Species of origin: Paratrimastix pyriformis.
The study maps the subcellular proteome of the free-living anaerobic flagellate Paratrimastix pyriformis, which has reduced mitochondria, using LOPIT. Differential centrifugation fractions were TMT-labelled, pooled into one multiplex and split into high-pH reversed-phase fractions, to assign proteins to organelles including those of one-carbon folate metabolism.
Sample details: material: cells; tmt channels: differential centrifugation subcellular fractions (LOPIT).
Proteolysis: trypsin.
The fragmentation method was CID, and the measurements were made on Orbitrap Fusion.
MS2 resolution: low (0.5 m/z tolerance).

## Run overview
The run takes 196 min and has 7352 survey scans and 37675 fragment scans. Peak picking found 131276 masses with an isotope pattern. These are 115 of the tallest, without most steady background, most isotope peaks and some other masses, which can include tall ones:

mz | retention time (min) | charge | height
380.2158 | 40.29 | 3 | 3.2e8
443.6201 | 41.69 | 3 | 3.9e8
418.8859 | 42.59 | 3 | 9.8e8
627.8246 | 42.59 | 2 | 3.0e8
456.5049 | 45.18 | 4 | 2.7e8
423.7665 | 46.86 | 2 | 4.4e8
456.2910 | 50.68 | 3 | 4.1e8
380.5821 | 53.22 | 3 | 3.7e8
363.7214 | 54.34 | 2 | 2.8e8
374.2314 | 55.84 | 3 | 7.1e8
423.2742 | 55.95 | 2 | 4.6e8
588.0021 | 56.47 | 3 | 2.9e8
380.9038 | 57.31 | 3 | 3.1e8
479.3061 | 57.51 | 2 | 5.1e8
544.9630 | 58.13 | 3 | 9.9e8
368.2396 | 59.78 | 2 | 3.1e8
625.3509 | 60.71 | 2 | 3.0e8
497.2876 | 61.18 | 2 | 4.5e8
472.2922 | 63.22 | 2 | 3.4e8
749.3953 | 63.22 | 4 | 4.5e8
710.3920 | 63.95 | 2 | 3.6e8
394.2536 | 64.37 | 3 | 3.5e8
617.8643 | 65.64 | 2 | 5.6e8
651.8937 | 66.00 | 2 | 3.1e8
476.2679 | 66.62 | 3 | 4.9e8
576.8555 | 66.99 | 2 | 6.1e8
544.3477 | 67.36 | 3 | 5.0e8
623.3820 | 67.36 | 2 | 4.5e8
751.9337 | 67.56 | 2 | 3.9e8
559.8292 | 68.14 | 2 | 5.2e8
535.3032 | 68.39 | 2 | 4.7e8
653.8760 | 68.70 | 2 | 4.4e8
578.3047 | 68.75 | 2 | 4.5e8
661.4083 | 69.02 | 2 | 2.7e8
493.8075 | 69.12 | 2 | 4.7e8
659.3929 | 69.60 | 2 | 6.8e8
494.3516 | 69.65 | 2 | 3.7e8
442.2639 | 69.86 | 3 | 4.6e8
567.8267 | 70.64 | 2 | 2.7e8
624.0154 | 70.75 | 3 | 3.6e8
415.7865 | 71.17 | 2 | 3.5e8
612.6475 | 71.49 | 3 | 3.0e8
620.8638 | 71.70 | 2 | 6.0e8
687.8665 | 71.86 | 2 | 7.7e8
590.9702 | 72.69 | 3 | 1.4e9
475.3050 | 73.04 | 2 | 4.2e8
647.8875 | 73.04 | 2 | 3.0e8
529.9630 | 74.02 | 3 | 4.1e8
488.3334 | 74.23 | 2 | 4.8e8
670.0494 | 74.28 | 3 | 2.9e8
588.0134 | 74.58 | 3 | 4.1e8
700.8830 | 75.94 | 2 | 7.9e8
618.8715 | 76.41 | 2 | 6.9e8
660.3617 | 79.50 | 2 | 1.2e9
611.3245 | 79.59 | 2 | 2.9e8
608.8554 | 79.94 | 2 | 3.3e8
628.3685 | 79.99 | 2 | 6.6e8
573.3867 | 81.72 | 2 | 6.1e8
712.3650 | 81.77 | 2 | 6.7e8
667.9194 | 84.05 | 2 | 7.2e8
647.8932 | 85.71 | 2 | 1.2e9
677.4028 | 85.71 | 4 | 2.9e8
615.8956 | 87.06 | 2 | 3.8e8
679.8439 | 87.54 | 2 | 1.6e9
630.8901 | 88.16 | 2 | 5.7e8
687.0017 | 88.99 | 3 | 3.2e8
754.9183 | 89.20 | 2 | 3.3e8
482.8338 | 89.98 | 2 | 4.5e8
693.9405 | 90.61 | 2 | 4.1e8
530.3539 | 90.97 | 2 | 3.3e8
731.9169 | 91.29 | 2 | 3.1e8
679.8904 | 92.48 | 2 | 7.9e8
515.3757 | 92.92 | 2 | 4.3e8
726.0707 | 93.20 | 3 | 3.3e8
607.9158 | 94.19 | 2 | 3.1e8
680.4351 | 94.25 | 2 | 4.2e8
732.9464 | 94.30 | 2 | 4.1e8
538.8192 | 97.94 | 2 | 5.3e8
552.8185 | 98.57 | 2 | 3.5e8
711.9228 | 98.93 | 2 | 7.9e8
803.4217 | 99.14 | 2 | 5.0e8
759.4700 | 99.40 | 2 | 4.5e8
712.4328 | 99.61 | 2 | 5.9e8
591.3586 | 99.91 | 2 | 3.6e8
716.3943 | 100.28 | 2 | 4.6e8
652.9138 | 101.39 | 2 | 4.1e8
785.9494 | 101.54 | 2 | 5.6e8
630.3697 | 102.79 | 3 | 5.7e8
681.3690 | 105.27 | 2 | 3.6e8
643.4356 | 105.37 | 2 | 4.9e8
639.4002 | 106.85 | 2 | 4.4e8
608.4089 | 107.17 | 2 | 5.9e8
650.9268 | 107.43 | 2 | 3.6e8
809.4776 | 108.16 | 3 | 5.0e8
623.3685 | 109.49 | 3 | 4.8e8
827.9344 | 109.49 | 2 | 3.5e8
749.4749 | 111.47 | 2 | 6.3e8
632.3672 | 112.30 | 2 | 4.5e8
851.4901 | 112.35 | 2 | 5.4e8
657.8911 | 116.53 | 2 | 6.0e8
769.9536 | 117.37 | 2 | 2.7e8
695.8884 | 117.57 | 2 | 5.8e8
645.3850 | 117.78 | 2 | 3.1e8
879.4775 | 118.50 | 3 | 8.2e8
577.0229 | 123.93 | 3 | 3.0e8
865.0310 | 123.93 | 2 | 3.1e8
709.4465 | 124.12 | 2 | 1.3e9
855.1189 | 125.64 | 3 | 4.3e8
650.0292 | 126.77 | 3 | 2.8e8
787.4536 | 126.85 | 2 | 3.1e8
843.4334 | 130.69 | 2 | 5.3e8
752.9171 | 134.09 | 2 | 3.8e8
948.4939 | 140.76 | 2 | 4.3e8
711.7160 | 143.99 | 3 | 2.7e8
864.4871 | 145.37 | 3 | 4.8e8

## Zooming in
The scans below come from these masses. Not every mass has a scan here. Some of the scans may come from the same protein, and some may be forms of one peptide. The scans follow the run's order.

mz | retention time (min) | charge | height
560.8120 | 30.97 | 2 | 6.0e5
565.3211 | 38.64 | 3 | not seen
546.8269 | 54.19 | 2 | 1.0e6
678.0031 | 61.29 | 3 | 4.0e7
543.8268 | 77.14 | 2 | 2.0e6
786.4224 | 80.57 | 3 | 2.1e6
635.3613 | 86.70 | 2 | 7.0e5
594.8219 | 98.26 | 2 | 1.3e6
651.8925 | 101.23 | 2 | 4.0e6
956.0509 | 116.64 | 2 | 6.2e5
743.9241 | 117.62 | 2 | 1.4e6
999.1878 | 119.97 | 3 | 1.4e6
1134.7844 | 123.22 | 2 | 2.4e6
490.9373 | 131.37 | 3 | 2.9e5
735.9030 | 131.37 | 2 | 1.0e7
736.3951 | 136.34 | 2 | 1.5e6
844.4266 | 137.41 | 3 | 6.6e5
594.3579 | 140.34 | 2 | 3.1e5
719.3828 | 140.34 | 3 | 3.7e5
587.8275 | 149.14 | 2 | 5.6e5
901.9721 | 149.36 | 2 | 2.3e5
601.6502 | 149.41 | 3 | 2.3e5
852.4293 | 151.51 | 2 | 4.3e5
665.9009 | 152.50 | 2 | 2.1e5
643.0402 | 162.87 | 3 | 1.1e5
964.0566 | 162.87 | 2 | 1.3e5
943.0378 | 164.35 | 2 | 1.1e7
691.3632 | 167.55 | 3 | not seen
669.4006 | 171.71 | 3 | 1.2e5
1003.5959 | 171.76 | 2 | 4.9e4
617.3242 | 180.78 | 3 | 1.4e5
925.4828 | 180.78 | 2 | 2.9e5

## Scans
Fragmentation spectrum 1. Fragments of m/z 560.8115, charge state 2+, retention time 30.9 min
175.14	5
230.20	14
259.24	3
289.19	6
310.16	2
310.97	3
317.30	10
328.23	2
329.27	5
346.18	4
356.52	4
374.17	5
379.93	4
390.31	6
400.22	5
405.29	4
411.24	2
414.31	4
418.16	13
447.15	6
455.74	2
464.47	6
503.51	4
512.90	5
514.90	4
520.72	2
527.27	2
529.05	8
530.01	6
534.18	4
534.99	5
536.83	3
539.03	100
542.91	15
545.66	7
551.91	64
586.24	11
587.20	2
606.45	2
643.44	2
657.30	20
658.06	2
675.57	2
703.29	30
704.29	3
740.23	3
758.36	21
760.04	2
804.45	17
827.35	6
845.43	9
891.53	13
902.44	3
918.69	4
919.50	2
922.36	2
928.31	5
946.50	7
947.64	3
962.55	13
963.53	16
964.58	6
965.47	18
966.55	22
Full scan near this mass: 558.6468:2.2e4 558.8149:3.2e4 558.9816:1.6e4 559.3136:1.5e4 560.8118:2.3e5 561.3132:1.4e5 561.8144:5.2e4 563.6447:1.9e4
Marked peaks: 175.14 = y1 +R; 703.29 = y7; 804.45 = y8 +T; 317.30 = b1 +[TMT6plex]-S; 418.16 = b2 +T; 586.24 = b4 +PA; 657.30 = b5 +A; 758.36 = b6 +T; 845.43 = b7 +S; 946.50 = b8 +T; 346.18 = y3-17; 447.15 = y4-17; 400.22 = b2-18; 827.35 = b7-18; 289.19 = a1; 390.31 = a2; 551.91 = precursor-18^2; 587.20 = b4+i; 704.29 = y7+i; 947.64 = b8+i
Leading candidate: [TMT6plex]-STPAATSTR [secure, 99%]

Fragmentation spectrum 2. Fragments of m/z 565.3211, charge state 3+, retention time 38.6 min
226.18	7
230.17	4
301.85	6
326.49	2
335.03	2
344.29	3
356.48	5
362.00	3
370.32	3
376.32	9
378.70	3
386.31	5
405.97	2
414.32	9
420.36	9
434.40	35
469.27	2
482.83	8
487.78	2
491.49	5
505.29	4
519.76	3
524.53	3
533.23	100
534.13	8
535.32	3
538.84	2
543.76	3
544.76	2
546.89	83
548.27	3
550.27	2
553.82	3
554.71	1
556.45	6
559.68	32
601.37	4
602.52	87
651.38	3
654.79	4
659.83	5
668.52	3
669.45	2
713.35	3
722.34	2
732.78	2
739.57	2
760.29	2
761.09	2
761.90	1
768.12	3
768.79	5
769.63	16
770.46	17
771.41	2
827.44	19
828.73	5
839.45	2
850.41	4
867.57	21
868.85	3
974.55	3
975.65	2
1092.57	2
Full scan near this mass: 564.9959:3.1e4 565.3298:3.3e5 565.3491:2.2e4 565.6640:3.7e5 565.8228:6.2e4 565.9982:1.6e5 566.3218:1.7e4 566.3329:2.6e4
Marked peaks: no ion series assigned
Leading candidate: not identified

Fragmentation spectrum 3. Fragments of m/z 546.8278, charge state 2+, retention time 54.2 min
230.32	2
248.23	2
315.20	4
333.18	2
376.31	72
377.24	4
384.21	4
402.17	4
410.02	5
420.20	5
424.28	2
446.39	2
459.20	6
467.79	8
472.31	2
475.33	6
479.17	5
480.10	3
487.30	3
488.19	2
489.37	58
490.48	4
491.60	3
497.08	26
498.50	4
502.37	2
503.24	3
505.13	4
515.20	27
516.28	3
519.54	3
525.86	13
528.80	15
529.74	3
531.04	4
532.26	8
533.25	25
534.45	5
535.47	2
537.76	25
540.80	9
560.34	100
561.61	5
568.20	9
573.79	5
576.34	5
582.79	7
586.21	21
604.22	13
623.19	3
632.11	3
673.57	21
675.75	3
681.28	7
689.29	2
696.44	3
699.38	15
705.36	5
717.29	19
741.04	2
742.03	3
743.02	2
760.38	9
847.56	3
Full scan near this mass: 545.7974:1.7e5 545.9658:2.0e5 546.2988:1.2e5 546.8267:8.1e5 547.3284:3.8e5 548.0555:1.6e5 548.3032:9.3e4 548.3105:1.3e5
Marked peaks: 376.31 = y1 +K[TMT6plex]; 489.37 = y2 +I; 560.34 = y3 +A; 673.57 = y4 +I; 760.38 = y5 +S; 847.56 = y6 +S; 467.79 = y7^2 +S; 333.18 = b4; 420.20 = b5 +S; 533.25 = b6 +I; 604.22 = b7 +A; 717.29 = b8 +I; 472.31 = y2-17; 402.17 = b5-18; 515.20 = b6-18; 586.21 = b7-18; 699.38 = b8-18; 537.76 = precursor-18^2; 377.24 = y1+i; 490.48 = y2+i; 516.28 = b6-18+i
Leading candidate: TGSSSIAIK[TMT6plex] [secure, 99%]

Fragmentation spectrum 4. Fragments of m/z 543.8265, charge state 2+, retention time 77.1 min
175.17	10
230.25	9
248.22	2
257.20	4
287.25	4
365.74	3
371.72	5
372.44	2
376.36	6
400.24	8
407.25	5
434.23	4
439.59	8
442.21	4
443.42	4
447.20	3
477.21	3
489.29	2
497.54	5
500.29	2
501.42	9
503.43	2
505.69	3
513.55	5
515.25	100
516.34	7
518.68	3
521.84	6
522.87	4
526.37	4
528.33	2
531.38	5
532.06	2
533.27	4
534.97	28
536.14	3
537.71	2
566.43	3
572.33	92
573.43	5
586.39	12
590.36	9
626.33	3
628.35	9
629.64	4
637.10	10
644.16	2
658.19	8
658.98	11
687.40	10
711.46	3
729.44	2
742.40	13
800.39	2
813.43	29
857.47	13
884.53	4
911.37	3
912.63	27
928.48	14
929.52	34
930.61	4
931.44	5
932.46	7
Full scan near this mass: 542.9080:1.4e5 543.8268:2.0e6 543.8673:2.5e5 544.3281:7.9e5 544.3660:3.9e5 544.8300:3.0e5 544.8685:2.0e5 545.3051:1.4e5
Marked peaks: 175.17 = y1 +R; 230.25 = y4^2 +NAV; 572.33 = y5 +I; 687.40 = y6 +D; 800.39 = y7 +I; 287.25 = b1 +[TMT6plex]-G; 400.24 = b2 +I; 515.25 = b3 +D; 628.35 = b4 +I; 742.40 = b5 +N; 813.43 = b6 +A; 912.63 = b7 +V; 257.20 = y2-17; 442.21 = y4-17; 884.53 = a7; 534.97 = precursor-18^2; 516.34 = b3+i; 573.43 = y5+i
Leading candidate: [TMT6plex]-GIDINAVR [secure, 99%]

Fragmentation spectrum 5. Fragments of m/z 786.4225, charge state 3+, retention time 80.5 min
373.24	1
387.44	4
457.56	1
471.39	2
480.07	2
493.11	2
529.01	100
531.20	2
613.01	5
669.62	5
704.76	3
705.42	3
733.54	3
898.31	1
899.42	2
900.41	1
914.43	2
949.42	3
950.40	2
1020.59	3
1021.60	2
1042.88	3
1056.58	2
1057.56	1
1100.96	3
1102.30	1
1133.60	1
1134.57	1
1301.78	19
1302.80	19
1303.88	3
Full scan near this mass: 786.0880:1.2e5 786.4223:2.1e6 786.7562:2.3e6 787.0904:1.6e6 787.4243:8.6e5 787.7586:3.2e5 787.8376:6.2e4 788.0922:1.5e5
Marked peaks: 949.42 = y8; 1020.59 = y9 +A; 1133.60 = y10 +L; 1301.78 = y12 +PA; 387.44 = b3^2 +[TMT6plex]-GK[TMT6plex]E; 471.39 = b5^2 +PA; 1056.58 = b6 +D; 529.01 = b6^2; 613.01 = b8^2 +PA; 669.62 = b9^2 +L; 704.76 = b10^2 +A; 733.54 = b11^2 +G; 1042.88 = b16^2; 950.40 = y8+i; 1021.60 = y9+i; 1057.56 = b6+i; 1134.57 = y10+i; 1302.80 = y12+i
Leading candidate: [TMT6plex]-GK[TMT6plex]EPADPALAGMTEQEVR [secure, 99%]

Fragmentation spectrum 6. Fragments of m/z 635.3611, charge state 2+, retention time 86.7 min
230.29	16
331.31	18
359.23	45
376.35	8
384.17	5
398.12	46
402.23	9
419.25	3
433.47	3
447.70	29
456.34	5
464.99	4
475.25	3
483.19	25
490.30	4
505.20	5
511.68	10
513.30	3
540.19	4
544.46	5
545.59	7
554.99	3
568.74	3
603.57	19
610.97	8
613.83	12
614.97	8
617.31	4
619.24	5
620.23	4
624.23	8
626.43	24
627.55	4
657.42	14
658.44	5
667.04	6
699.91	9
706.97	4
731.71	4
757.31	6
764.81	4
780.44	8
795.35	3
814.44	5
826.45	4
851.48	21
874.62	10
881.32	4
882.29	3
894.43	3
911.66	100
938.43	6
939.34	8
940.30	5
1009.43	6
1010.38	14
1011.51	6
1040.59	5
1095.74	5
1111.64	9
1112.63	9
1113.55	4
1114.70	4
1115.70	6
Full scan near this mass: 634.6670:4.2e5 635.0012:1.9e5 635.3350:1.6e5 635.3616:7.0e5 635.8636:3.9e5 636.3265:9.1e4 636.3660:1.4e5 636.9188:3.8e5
Marked peaks: 419.25 = y3 +PFR; 490.30 = y4 +A; 603.57 = y5 +L; 814.44 = y8 +GPG; 911.66 = y9 +P; 359.23 = b1 +[TMT6plex]-E; 513.30 = b3 +PG; 780.44 = b6 +PGL; 851.48 = b7 +A; 1095.74 = b9 +PF; 402.23 = y3-17; 894.43 = y9-17; 331.31 = a1; 626.43 = precursor-18^2
Leading candidate: [TMT6plex]-EPGPGLAPFR [secure, 99%]

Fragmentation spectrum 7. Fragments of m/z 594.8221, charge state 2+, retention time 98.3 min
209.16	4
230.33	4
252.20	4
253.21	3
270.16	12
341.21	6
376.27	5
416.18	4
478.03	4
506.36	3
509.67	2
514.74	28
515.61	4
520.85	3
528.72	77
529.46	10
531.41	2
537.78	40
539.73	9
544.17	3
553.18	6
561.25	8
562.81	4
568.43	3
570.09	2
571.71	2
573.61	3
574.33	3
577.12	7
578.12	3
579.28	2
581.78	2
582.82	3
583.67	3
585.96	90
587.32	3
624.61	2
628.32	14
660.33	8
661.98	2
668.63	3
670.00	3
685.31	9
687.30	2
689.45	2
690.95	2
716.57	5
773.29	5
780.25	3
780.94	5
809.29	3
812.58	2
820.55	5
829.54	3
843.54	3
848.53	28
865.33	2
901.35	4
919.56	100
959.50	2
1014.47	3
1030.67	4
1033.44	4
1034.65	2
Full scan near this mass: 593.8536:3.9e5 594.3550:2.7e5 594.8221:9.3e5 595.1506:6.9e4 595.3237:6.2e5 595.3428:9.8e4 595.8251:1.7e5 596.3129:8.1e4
Marked peaks: 270.16 = y2 +HN; 341.21 = y3 +A; 561.25 = y5 +GY; 660.33 = y6 +V; 416.18 = b1 +[TMT6plex]-W; 529.46 = b2 +L; 628.32 = b3 +V; 685.31 = b4 +G; 848.53 = b5 +Y; 919.56 = b6 +A; 528.72 = b7^2 +H; 252.20 = y2-18; 820.55 = a5; 585.96 = precursor-18^2
Leading candidate: [TMT6plex]-WLVGYAHN [secure, 99%]

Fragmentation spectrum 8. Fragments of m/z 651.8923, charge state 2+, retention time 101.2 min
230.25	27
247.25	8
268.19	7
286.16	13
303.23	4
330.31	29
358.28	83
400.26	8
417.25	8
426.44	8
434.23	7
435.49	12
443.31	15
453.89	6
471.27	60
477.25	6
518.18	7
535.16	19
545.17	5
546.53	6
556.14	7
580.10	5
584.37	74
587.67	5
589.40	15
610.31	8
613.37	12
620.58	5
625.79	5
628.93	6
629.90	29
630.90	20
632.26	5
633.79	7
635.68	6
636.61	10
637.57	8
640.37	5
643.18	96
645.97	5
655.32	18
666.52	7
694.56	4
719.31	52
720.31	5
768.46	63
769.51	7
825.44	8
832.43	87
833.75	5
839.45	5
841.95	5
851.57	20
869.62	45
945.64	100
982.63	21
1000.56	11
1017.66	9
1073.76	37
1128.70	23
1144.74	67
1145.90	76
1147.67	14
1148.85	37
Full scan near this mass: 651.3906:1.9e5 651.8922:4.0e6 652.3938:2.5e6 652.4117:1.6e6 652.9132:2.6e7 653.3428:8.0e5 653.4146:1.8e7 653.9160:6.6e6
Marked peaks: 303.23 = y2 +QR; 434.23 = y3 +M; 535.16 = y4 +T; 268.19 = y4^2; 719.31 = y6 +AL; 832.43 = y7 +L; 945.64 = y8 +I; 358.28 = b1 +[TMT6plex]-Q; 471.27 = b2 +I; 584.37 = b3 +L; 655.32 = b4 +A; 768.46 = b5 +L; 869.62 = b6 +T; 1000.56 = b7 +M; 1128.70 = b8 +Q; 286.16 = y2-17; 518.18 = y4-17; 851.57 = b6-18; 982.63 = b7-18; 330.31 = a1; 443.31 = a2; 643.18 = precursor-18^2; 720.31 = y6+i; 769.51 = b5+i
Leading candidate: [TMT6plex]-QILALTMQR [secure, 99%]

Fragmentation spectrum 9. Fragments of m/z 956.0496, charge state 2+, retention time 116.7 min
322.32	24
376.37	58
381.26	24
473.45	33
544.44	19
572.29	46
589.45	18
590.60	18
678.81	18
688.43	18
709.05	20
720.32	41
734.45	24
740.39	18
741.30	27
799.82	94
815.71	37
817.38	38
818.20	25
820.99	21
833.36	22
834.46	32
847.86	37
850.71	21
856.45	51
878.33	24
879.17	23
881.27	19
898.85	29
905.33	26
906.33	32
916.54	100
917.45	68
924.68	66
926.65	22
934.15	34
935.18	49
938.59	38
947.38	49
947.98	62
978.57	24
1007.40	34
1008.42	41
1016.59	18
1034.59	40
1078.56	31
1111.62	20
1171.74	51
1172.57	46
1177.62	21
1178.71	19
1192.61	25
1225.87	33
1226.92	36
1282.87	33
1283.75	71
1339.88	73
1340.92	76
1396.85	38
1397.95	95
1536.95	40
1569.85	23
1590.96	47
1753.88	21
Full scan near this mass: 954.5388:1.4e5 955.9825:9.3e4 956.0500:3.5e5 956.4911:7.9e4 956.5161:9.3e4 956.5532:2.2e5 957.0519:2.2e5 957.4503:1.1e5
Marked peaks: 322.32 = y2 +FR; 734.45 = y6; 833.36 = y7 +V; 1171.74 = y11; 1339.88 = y13 +PA; 572.29 = b3 +[TMT6plex]-ITQ; 740.39 = b5 +PA; 1078.56 = b9; 1177.62 = b10 +V; 544.44 = a3; 947.38 = precursor-18^2; 947.98 = precursor-17^2; 1172.57 = y11+i; 1178.71 = b10+i; 1340.92 = y13+i
Leading candidate: [TMT6plex]-ITQPAPAAVVPVTDFR [probable, 90%]

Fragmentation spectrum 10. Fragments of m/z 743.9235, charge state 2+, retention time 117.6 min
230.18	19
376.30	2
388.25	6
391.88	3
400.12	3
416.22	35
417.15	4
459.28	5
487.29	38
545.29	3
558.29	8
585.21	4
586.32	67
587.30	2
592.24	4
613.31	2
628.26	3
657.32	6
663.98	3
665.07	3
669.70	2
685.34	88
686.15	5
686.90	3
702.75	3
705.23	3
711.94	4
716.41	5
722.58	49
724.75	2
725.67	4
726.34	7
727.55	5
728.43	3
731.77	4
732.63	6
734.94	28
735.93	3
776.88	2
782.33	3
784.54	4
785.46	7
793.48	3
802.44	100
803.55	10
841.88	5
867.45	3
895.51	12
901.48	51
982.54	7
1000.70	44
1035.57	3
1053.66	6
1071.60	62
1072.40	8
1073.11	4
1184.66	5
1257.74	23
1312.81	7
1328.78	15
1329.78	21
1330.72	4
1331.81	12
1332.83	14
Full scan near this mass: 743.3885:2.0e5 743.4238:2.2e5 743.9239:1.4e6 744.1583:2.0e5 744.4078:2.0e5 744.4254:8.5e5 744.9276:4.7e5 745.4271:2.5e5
Marked peaks: 592.24 = y5; 802.44 = y7 +PI; 901.48 = y8 +V; 1000.70 = y9 +V; 1071.60 = y10 +A; 416.22 = b1 +[TMT6plex]-W; 487.29 = b2 +A; 586.32 = b3 +V; 685.34 = b4 +V; 782.33 = b5 +P; 895.51 = b6 +I; 1184.66 = b9 +SAM; 1312.81 = b10 +Q; 785.46 = y7-17; 1035.57 = b8-18; 388.25 = a1; 459.28 = a2; 558.29 = a3; 657.32 = a4; 734.94 = precursor-18^2; 587.30 = b3+i; 686.15 = b4+i; 803.55 = y7+i
Leading candidate: [TMT6plex]-WAVVPISAMQR [secure, 99%]

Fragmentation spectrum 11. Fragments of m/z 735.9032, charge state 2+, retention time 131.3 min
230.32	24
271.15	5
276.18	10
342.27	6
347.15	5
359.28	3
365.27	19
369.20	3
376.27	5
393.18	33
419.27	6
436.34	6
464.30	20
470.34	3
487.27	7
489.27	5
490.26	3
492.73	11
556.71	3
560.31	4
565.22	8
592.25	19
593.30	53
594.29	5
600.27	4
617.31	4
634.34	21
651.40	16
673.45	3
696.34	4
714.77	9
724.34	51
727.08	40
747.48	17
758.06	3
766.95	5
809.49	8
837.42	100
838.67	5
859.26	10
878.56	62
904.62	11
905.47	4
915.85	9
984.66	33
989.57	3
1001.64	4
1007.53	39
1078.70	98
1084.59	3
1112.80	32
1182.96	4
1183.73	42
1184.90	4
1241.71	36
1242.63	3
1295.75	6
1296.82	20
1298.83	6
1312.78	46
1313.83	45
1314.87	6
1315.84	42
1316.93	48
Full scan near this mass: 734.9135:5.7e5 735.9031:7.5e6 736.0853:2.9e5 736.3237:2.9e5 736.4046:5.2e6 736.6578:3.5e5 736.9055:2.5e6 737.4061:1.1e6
Marked peaks: 359.28 = y3 +AIR; 487.27 = y4 +Q; 634.34 = y5 +F; 747.48 = y6 +I; 878.56 = y7 +M; 1007.53 = y8 +E; 1078.70 = y9 +A; 393.18 = b1 +[TMT6plex]-Y; 464.30 = b2 +A; 593.30 = b3 +E; 724.34 = b4 +M; 837.42 = b5 +I; 984.66 = b6 +F; 1183.73 = b8 +QA; 1296.82 = b9 +I; 271.15 = y2-17; 342.27 = y3-17; 470.34 = y4-17; 617.31 = y5-17; 989.57 = y8-18; 365.27 = a1; 436.34 = a2; 565.22 = a3; 696.34 = a4; 809.49 = a5; 1084.59 = a7; 727.08 = precursor-18^2; 594.29 = b3+i; 1184.90 = b8+i
Leading candidate: [TMT6plex]-YAEMIFQAIR [secure, 99%]

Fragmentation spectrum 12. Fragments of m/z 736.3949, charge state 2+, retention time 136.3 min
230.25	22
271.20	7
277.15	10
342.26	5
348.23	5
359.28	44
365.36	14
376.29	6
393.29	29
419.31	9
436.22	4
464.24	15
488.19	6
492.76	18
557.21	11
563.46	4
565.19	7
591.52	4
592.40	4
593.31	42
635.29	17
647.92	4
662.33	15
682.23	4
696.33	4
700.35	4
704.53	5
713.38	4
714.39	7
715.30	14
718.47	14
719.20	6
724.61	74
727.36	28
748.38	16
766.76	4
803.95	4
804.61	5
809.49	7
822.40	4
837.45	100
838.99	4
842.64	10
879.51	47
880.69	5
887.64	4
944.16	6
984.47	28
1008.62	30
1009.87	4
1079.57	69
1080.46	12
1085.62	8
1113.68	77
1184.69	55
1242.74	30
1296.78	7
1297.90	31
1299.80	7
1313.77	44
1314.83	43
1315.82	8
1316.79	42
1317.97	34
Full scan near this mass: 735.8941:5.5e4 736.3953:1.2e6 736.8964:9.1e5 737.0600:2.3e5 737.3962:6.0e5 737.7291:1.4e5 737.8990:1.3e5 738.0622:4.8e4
Against scan 11, this peptide measures about 0.98 Da heavier. Recurring here: scan 11's b1, b2, b3, b4, b5, b6 and y3.
Marked peaks: 359.28 = y3 +AIR; 488.19 = y4 +Q[Deamidated]; 635.29 = y5 +F; 748.38 = y6 +I; 879.51 = y7 +M; 1008.62 = y8 +E; 1079.57 = y9 +A; 393.29 = b1 +[TMT6plex]-Y; 464.24 = b2 +A; 593.31 = b3 +E; 724.61 = b4 +M; 837.45 = b5 +I; 984.47 = b6 +F; 1113.68 = b7 +Q[Deamidated]; 1184.69 = b8 +A; 1297.90 = b9 +I; 271.20 = y2-17; 342.26 = y3-17; 365.36 = a1; 436.22 = a2; 696.33 = a4; 809.49 = a5; 1085.62 = a7; 727.36 = precursor-18^2; 880.69 = y7+i; 1080.46 = y9+i
Leading candidate: [TMT6plex]-YAEMIFQ[Deamidated]AIR [secure, 99%]

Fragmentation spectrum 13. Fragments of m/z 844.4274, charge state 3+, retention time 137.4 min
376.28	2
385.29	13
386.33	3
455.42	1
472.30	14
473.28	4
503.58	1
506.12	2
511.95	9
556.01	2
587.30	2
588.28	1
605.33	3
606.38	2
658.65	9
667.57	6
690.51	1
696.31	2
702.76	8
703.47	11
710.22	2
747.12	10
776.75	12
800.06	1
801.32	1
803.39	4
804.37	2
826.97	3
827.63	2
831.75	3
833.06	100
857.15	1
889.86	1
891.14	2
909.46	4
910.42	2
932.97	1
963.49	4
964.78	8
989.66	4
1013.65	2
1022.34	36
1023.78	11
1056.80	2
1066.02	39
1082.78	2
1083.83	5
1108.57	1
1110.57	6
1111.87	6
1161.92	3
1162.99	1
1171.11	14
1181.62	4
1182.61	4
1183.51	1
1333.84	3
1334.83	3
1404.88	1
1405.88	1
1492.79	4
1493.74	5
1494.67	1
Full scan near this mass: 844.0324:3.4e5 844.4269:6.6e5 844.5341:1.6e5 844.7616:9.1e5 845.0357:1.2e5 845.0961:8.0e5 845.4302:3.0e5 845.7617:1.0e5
Marked peaks: no ion series assigned
Leading candidate: unidentified

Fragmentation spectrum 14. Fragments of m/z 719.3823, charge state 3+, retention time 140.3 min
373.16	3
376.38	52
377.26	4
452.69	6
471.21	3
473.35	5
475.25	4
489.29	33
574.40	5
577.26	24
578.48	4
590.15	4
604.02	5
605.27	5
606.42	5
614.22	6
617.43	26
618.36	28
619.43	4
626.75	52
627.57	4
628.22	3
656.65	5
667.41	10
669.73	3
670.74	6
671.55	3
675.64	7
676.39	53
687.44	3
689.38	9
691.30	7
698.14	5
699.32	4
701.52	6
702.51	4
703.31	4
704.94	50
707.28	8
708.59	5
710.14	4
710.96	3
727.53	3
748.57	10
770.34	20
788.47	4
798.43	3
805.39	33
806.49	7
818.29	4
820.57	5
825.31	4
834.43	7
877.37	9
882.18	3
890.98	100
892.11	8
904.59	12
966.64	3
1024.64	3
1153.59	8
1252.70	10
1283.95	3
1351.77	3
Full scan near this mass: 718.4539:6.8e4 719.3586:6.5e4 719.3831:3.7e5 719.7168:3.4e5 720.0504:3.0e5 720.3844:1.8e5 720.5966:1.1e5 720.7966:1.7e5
Marked peaks: 376.38 = y1 +K[TMT6plex]; 489.29 = y2 +L; 617.43 = y3 +Q; 748.57 = y4 +M; 805.39 = y5 +G; 904.59 = y6 +V; 574.40 = b4; 820.57 = b6 +MN[Deamidated]; 877.37 = b7 +G; 1024.64 = b8 +F; 1153.59 = b9 +E; 577.26 = b9^2; 1252.70 = b10 +V; 626.75 = b10^2; 1351.77 = b11 +V; 676.39 = b11^2; 704.94 = b12^2 +G; 770.34 = b13^2 +M; 834.43 = b14^2 +Q; 890.98 = b15^2 +L; 788.47 = y5-17; 687.44 = b5-18; 667.41 = b11-18^2; 475.25 = a3; 377.26 = y1+i; 806.49 = y5+i
Leading candidate: [TMT6plex]-AMAAMN[Deamidated]GFEVVGMQLK[TMT6plex] [probable, 90%]

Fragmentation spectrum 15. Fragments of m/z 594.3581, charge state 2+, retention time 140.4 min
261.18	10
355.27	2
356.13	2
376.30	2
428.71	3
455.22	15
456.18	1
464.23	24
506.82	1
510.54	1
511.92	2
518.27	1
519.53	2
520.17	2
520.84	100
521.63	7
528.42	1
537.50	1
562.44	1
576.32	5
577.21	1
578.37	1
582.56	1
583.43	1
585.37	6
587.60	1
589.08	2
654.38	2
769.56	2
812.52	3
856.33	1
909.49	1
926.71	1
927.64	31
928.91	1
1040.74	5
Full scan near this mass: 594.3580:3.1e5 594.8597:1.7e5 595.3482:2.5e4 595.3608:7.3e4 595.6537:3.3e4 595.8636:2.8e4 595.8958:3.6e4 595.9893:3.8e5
Marked peaks: no ion series assigned
Leading candidate: no peptide assigned

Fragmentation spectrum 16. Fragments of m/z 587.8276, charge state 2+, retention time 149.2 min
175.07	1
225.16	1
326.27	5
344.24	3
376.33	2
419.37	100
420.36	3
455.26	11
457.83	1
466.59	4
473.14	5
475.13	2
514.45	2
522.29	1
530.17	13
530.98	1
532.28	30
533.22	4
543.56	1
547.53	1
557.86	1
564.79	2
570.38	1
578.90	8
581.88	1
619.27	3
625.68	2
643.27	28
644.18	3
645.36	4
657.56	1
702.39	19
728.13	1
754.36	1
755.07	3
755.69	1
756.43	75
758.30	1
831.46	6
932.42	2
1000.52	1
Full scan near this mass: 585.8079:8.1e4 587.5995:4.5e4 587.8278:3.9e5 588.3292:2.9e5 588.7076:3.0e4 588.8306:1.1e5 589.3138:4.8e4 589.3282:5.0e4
Marked peaks: 175.07 = y1 +R; 419.37 = y3 +PF; 532.28 = y4 +I; 645.36 = y5 +L; 702.39 = y6 +G; 831.46 = y7 +E; 932.42 = y8 +T; 466.59 = y8^2; 344.24 = b3 +[Acetyl]-SIT; 473.14 = b4 +E; 530.17 = b5 +G; 643.27 = b6 +L; 756.43 = b7 +I; 1000.52 = b9 +PF; 326.27 = b3-18; 455.26 = b4-18; 578.90 = precursor-18^2; 420.36 = y3+i; 530.98 = b5+i; 533.22 = y4+i; 644.18 = b6+i
Leading candidate: [Acetyl]-SITEGLIPFR [secure, 99%]

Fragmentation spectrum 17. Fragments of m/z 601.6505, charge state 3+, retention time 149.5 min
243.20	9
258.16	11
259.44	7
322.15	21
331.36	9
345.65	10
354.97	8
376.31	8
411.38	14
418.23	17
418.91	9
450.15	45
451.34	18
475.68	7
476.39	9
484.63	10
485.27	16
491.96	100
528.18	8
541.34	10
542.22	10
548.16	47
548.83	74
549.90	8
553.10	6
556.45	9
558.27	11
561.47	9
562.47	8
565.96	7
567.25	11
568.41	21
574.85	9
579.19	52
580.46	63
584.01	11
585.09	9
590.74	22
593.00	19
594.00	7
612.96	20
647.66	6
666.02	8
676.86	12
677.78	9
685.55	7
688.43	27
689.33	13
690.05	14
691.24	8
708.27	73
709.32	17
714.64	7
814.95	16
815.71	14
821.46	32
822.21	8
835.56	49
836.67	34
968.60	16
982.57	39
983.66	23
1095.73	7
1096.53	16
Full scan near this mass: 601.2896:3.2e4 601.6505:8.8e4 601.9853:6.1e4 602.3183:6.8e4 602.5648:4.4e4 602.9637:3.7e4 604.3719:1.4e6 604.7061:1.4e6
Marked peaks: 322.15 = y2 +M[Oxidation]R; 450.15 = y3 +Q; 579.19 = y4 +E; 708.27 = y5 +E; 354.97 = y5^2; 821.46 = y6 +L; 411.38 = y6^2; 968.60 = y7 +F; 484.63 = y7^2; 558.27 = y8^2 +F; 331.36 = b1 +[TMT6plex]-T; 541.34 = b3 +PL; 835.56 = b5 +FF; 982.57 = b6 +F; 491.96 = b6^2; 1095.73 = b7 +L; 548.16 = b7^2; 612.96 = b8^2 +E; 814.95 = b11^2 +EQM[Oxidation]; 475.68 = y7-18^2; 688.43 = b4 or y10^2; 451.34 = y3+i; 709.32 = y5+i; 983.66 = b6+i
Leading candidate: [TMT6plex]-TPLFFFLEEQM[Oxidation]R [secure, 99%]

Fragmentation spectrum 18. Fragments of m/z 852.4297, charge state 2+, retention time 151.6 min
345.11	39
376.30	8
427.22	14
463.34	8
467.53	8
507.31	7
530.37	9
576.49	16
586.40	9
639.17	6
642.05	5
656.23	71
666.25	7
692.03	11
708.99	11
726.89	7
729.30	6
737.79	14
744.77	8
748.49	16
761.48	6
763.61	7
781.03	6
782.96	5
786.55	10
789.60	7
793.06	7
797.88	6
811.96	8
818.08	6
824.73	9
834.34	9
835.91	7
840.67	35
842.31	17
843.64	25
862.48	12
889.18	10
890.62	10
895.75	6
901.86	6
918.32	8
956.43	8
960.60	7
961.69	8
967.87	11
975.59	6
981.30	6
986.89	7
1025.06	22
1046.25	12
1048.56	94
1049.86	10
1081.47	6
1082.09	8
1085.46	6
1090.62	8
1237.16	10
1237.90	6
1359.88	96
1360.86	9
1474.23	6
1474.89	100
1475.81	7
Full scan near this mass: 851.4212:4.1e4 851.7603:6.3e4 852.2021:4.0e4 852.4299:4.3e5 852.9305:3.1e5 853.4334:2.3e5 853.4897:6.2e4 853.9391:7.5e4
Marked peaks: 345.11 = y3 +DPN; 656.23 = y6 +PDV; 842.31 = y7 +W; 956.43 = y8 +N; 1085.46 = y9 +E; 748.49 = b4; 862.48 = b5 +N; 1048.56 = b6 +W; 1359.88 = b9 +PDV; 1474.89 = b10 +D; 427.22 = y4-17; 639.17 = y6-17; 834.34 = a5; 843.64 = precursor-18^2; 1360.86 = b9+i; 1475.81 = b10+i
Leading candidate: [TMT6plex]-YILENWPDVDPN [secure, 99%]

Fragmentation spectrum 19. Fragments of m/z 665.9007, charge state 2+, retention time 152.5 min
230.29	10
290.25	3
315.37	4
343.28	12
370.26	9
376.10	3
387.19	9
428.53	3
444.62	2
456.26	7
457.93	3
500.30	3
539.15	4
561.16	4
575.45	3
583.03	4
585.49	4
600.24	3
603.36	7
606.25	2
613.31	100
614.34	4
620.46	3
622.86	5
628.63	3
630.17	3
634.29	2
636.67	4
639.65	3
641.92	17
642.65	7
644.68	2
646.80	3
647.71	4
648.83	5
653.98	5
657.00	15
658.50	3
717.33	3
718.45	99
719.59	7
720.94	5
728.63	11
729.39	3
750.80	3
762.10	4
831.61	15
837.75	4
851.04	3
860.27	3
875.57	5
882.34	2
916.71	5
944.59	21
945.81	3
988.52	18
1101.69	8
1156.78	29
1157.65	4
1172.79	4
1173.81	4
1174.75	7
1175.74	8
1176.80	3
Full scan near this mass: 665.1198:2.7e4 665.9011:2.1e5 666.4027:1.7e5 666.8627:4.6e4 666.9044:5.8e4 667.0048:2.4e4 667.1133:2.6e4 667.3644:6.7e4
Marked peaks: 290.25 = y2 +DR; 387.19 = y3 +P; 500.30 = y4 +L; 613.31 = y5 +L; 728.63 = y6 +D; 875.57 = y7 +F; 988.52 = y8 +L; 343.28 = b1 +[TMT6plex]-L; 456.26 = b2 +L; 603.36 = b3 +F; 718.45 = b4 +D; 831.61 = b5 +L; 944.59 = b6 +L; 1156.78 = b8 +PD; 370.26 = y3-17; 585.49 = b3-18; 315.37 = a1; 575.45 = a3; 657.00 = precursor-18^2; 614.34 = y5+i; 719.59 = b4+i; 1157.65 = b8+i
Leading candidate: [TMT6plex]-LLFDLLPDR [secure, 99%]

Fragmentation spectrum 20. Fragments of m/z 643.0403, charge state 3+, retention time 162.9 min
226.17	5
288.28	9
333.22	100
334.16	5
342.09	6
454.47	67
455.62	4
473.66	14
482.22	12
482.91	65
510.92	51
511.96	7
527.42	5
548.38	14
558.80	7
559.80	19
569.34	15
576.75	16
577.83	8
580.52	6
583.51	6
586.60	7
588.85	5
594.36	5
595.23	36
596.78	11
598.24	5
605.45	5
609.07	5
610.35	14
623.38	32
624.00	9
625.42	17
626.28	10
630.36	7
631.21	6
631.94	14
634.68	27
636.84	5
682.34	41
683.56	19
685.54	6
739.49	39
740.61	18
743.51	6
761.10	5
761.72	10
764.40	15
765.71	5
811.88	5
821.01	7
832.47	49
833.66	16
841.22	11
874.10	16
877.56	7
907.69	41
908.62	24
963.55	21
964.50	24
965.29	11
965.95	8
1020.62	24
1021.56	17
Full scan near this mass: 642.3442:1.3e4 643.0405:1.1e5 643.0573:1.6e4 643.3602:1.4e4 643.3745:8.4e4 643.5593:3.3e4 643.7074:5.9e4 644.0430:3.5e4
Marked peaks: 288.28 = y2 +LR; 682.34 = y6; 739.49 = y7 +G; 907.69 = y9 +PA; 454.47 = y9^2; 964.50 = y10 +G; 482.91 = y10^2; 548.38 = y11^2 +M; 832.47 = b6; 963.55 = b7 +M; 1020.62 = b8 +G; 510.92 = b8^2; 559.80 = b9^2 +P; 595.23 = b10^2 +A; 623.38 = b11^2 +G; 764.40 = b14^2 +PLA; 743.51 = b5-18; 740.61 = y7+i; 833.66 = b6+i; 908.62 = y9+i; 1021.56 = b8+i
Leading candidate: [TMT6plex]-VFLDGAMGPAGPLALLR [probable, 90%]

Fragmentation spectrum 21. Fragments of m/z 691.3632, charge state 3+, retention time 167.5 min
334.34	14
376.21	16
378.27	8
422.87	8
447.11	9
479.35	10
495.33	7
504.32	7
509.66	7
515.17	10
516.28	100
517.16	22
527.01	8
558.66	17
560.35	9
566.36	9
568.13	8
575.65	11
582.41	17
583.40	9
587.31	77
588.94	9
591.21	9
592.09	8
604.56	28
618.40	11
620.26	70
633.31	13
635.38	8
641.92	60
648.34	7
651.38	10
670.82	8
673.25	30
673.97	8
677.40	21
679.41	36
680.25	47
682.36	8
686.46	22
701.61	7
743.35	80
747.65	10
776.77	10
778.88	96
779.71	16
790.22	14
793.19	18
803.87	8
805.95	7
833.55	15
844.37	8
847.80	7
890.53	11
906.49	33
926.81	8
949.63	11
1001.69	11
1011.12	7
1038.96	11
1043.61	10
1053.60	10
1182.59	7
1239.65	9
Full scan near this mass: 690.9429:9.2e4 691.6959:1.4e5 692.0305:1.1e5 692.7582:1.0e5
Marked peaks: 516.28 = y4; 587.31 = y5 +A; 686.46 = y6 +V; 833.55 = y7 +F; 890.53 = y8 +G; 906.49 = b6; 1053.60 = b7 +F; 1182.59 = b8 +E; 1239.65 = b9 +G; 620.26 = b9^2; 743.35 = b11^2 +FV; 778.88 = b12^2 +A; 949.63 = b15^2 +PLM; 517.16 = y4+i
Leading candidate: [TMT6plex]-TEEGFLFEGFVAPLMR [secure, 99%]

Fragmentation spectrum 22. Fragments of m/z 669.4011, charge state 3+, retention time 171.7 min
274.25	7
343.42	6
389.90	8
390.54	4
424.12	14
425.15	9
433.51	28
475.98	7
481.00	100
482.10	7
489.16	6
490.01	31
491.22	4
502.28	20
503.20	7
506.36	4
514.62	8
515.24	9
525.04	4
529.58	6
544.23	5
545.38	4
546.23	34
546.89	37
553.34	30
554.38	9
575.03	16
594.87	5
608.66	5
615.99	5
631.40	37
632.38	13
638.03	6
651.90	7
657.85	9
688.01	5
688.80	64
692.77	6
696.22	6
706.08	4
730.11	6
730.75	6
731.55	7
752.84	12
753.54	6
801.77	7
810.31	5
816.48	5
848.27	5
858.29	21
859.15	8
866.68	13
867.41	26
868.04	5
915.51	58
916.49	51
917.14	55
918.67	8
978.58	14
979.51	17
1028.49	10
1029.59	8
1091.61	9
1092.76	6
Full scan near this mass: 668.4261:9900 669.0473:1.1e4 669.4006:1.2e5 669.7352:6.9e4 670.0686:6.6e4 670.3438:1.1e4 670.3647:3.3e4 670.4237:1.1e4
Marked peaks: 274.25 = y2 +VR; 502.28 = y4 +DL; 631.40 = y5 +E; 915.51 = y8 +GQV; 1028.49 = y9 +I; 515.24 = y9^2; 553.34 = b3 +[TMT6plex]-LPL; 978.58 = b7; 490.01 = b7^2; 1091.61 = b8 +I; 546.23 = b8^2; 575.03 = b9^2 +G; 688.80 = b11^2 +QV; 752.84 = b12^2 +E; 867.41 = b14^2 +DL; 858.29 = y7 or b14-18^2; 503.20 = y4+i; 554.38 = b3+i; 1029.59 = y9+i; 1092.76 = b8+i
Leading candidate: [TMT6plex]-LPLPQSLIGQVEDLVR [secure, 99%]

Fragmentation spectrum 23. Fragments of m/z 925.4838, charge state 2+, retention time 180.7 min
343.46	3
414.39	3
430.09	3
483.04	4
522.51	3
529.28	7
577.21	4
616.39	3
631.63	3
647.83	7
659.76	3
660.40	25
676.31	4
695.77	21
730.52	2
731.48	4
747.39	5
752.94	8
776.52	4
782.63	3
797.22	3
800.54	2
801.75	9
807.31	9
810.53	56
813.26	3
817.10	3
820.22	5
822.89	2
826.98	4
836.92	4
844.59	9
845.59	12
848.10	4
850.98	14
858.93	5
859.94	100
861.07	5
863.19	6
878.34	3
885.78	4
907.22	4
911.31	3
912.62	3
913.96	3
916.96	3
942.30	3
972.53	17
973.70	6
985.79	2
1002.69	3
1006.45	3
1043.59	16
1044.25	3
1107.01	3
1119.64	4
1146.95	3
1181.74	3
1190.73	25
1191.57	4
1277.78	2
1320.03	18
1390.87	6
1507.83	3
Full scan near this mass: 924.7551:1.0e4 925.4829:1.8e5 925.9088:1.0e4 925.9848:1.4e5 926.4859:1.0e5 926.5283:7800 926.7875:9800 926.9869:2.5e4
Marked peaks: 660.40 = y6; 807.31 = y7 +F; 1006.45 = y9 +QA; 1119.64 = y10 +L; 1507.83 = y14; 343.46 = b1 +[TMT6plex]-L; 414.39 = b2 +A; 731.48 = b5 +GEM; 844.59 = b6 +L; 972.53 = b7 +Q; 1043.59 = b8 +A; 1190.73 = b9 +F; 1320.03 = b10 +E; 1390.87 = b11 +A; 973.70 = b7+i; 1191.57 = b9+i
Leading candidate: [TMT6plex]-LAGEMLQAFEANDVL [secure, 99%]

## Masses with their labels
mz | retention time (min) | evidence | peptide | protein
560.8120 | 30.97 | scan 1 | [TMT6plex]-STPAATSTR | Histone H1/5 (A0ABQ8UA44)
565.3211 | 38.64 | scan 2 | no label | -
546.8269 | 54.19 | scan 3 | TGSSSIAIK[TMT6plex] | Histone H1/5 (A0ABQ8UA44)
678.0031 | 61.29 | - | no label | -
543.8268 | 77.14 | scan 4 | [TMT6plex]-GIDINAVR | Serine/threonine-protein kinase sepA (A0ABQ8UH66)
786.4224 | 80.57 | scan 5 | [TMT6plex]-GK[TMT6plex]EPADPALAGMTEQEVR | Serine/threonine-protein kinase sepA (A0ABQ8UH66)
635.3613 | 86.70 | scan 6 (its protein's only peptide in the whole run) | [TMT6plex]-EPGPGLAPFR | Protein kinase domain-containing protein (A0ABQ8UAN9) (rests on one peptide)
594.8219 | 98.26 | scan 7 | [TMT6plex]-WLVGYAHN | Arf/Sar family (A0ABQ8UMG8)
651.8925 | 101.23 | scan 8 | [TMT6plex]-QILALTMQR | ATP-dependent RNA helicase of the SFI superfamily (A0ABQ8ULL2)
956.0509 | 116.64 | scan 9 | [TMT6plex]-ITQPAPAAVVPVTDFR | Serine/threonine-protein kinase sepA (A0ABQ8UH66)
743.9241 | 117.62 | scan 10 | [TMT6plex]-WAVVPISAMQR | Arf/Sar family (A0ABQ8UMG8)
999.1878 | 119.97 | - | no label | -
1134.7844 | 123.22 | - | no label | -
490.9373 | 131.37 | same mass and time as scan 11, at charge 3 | [TMT6plex]-YAEMIFQAIR | Histone H1/5 (A0ABQ8UA44)
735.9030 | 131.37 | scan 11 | [TMT6plex]-YAEMIFQAIR | Histone H1/5 (A0ABQ8UA44)
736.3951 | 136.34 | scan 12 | [TMT6plex]-YAEMIFQ[Deamidated]AIR | Histone H1/5 (A0ABQ8UA44)
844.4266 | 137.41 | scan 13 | no label | -
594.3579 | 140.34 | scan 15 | no label | -
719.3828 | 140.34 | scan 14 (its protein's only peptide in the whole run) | [TMT6plex]-AMAAMN[Deamidated]GFEVVGMQLK[TMT6plex] | RNA-binding protein 39 (A0ABQ8UD27) (rests on one peptide)
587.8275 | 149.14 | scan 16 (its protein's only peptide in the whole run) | [Acetyl]-SITEGLIPFR | Proline iminopeptidase (A0ABQ8UR07) (rests on one peptide)
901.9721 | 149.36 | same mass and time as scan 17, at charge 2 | [TMT6plex]-TPLFFFLEEQM[Oxidation]R | ATP-dependent RNA helicase of the SFI superfamily (A0ABQ8ULL2)
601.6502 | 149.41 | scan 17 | [TMT6plex]-TPLFFFLEEQM[Oxidation]R | ATP-dependent RNA helicase of the SFI superfamily (A0ABQ8ULL2)
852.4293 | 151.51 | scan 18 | [TMT6plex]-YILENWPDVDPN | Histone H1/5 (A0ABQ8UA44)
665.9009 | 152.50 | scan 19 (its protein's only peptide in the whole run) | [TMT6plex]-LLFDLLPDR | Inactive ubiquitin carboxyl-terminal hydrolase 54 (A0ABQ8UR38) (rests on one peptide)
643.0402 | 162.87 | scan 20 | [TMT6plex]-VFLDGAMGPAGPLALLR | ATP-dependent RNA helicase of the SFI superfamily (A0ABQ8ULL2)
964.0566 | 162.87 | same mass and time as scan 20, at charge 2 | [TMT6plex]-VFLDGAMGPAGPLALLR | ATP-dependent RNA helicase of the SFI superfamily (A0ABQ8ULL2)
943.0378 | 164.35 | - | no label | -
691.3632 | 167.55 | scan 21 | [TMT6plex]-TEEGFLFEGFVAPLMR | ATP-dependent RNA helicase of the SFI superfamily (A0ABQ8ULL2)
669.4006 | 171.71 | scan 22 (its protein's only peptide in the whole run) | [TMT6plex]-LPLPQSLIGQVEDLVR | Protein kinase domain-containing protein (A0ABQ8UU11) (rests on one peptide)
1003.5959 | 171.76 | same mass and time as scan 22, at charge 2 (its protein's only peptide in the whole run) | [TMT6plex]-LPLPQSLIGQVEDLVR | Protein kinase domain-containing protein (A0ABQ8UU11) (rests on one peptide)
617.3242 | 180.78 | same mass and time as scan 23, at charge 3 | [TMT6plex]-LAGEMLQAFEANDVL | Serine/threonine-protein kinase sepA (A0ABQ8UH66)
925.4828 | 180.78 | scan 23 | [TMT6plex]-LAGEMLQAFEANDVL | Serine/threonine-protein kinase sepA (A0ABQ8UH66)

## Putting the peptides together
- Scans 1, 3, 11, 12 and 18: 4 peptides of Histone H1/5 (PAPYR_8707, A0ABQ8UA44). These scans cover residues 55-64, 70-78, 80-91 and 228-236 of its 260 residues.
- Scans 4, 5, 9 and 23: 4 peptides of Serine/threonine-protein kinase sepA (PAPYR_5555, A0ABQ8UH66). These scans cover residues 524-531, 534-549, 656-673 and 1174-1188 of its 1188 residues.
- Scans 7 and 10: 2 peptides of Arf/Sar family (PAPYR_5737, A0ABQ8UMG8). These scans cover residues 152-162 and 171-178 of its 178 residues.
- Scans 8, 17, 20 and 21: 4 peptides of ATP-dependent RNA helicase of the SFI superfamily (PAPYR_5363, A0ABQ8ULL2). These scans cover residues 252-267, 801-817, 1511-1519 and 1527-1538 of its 1731 residues.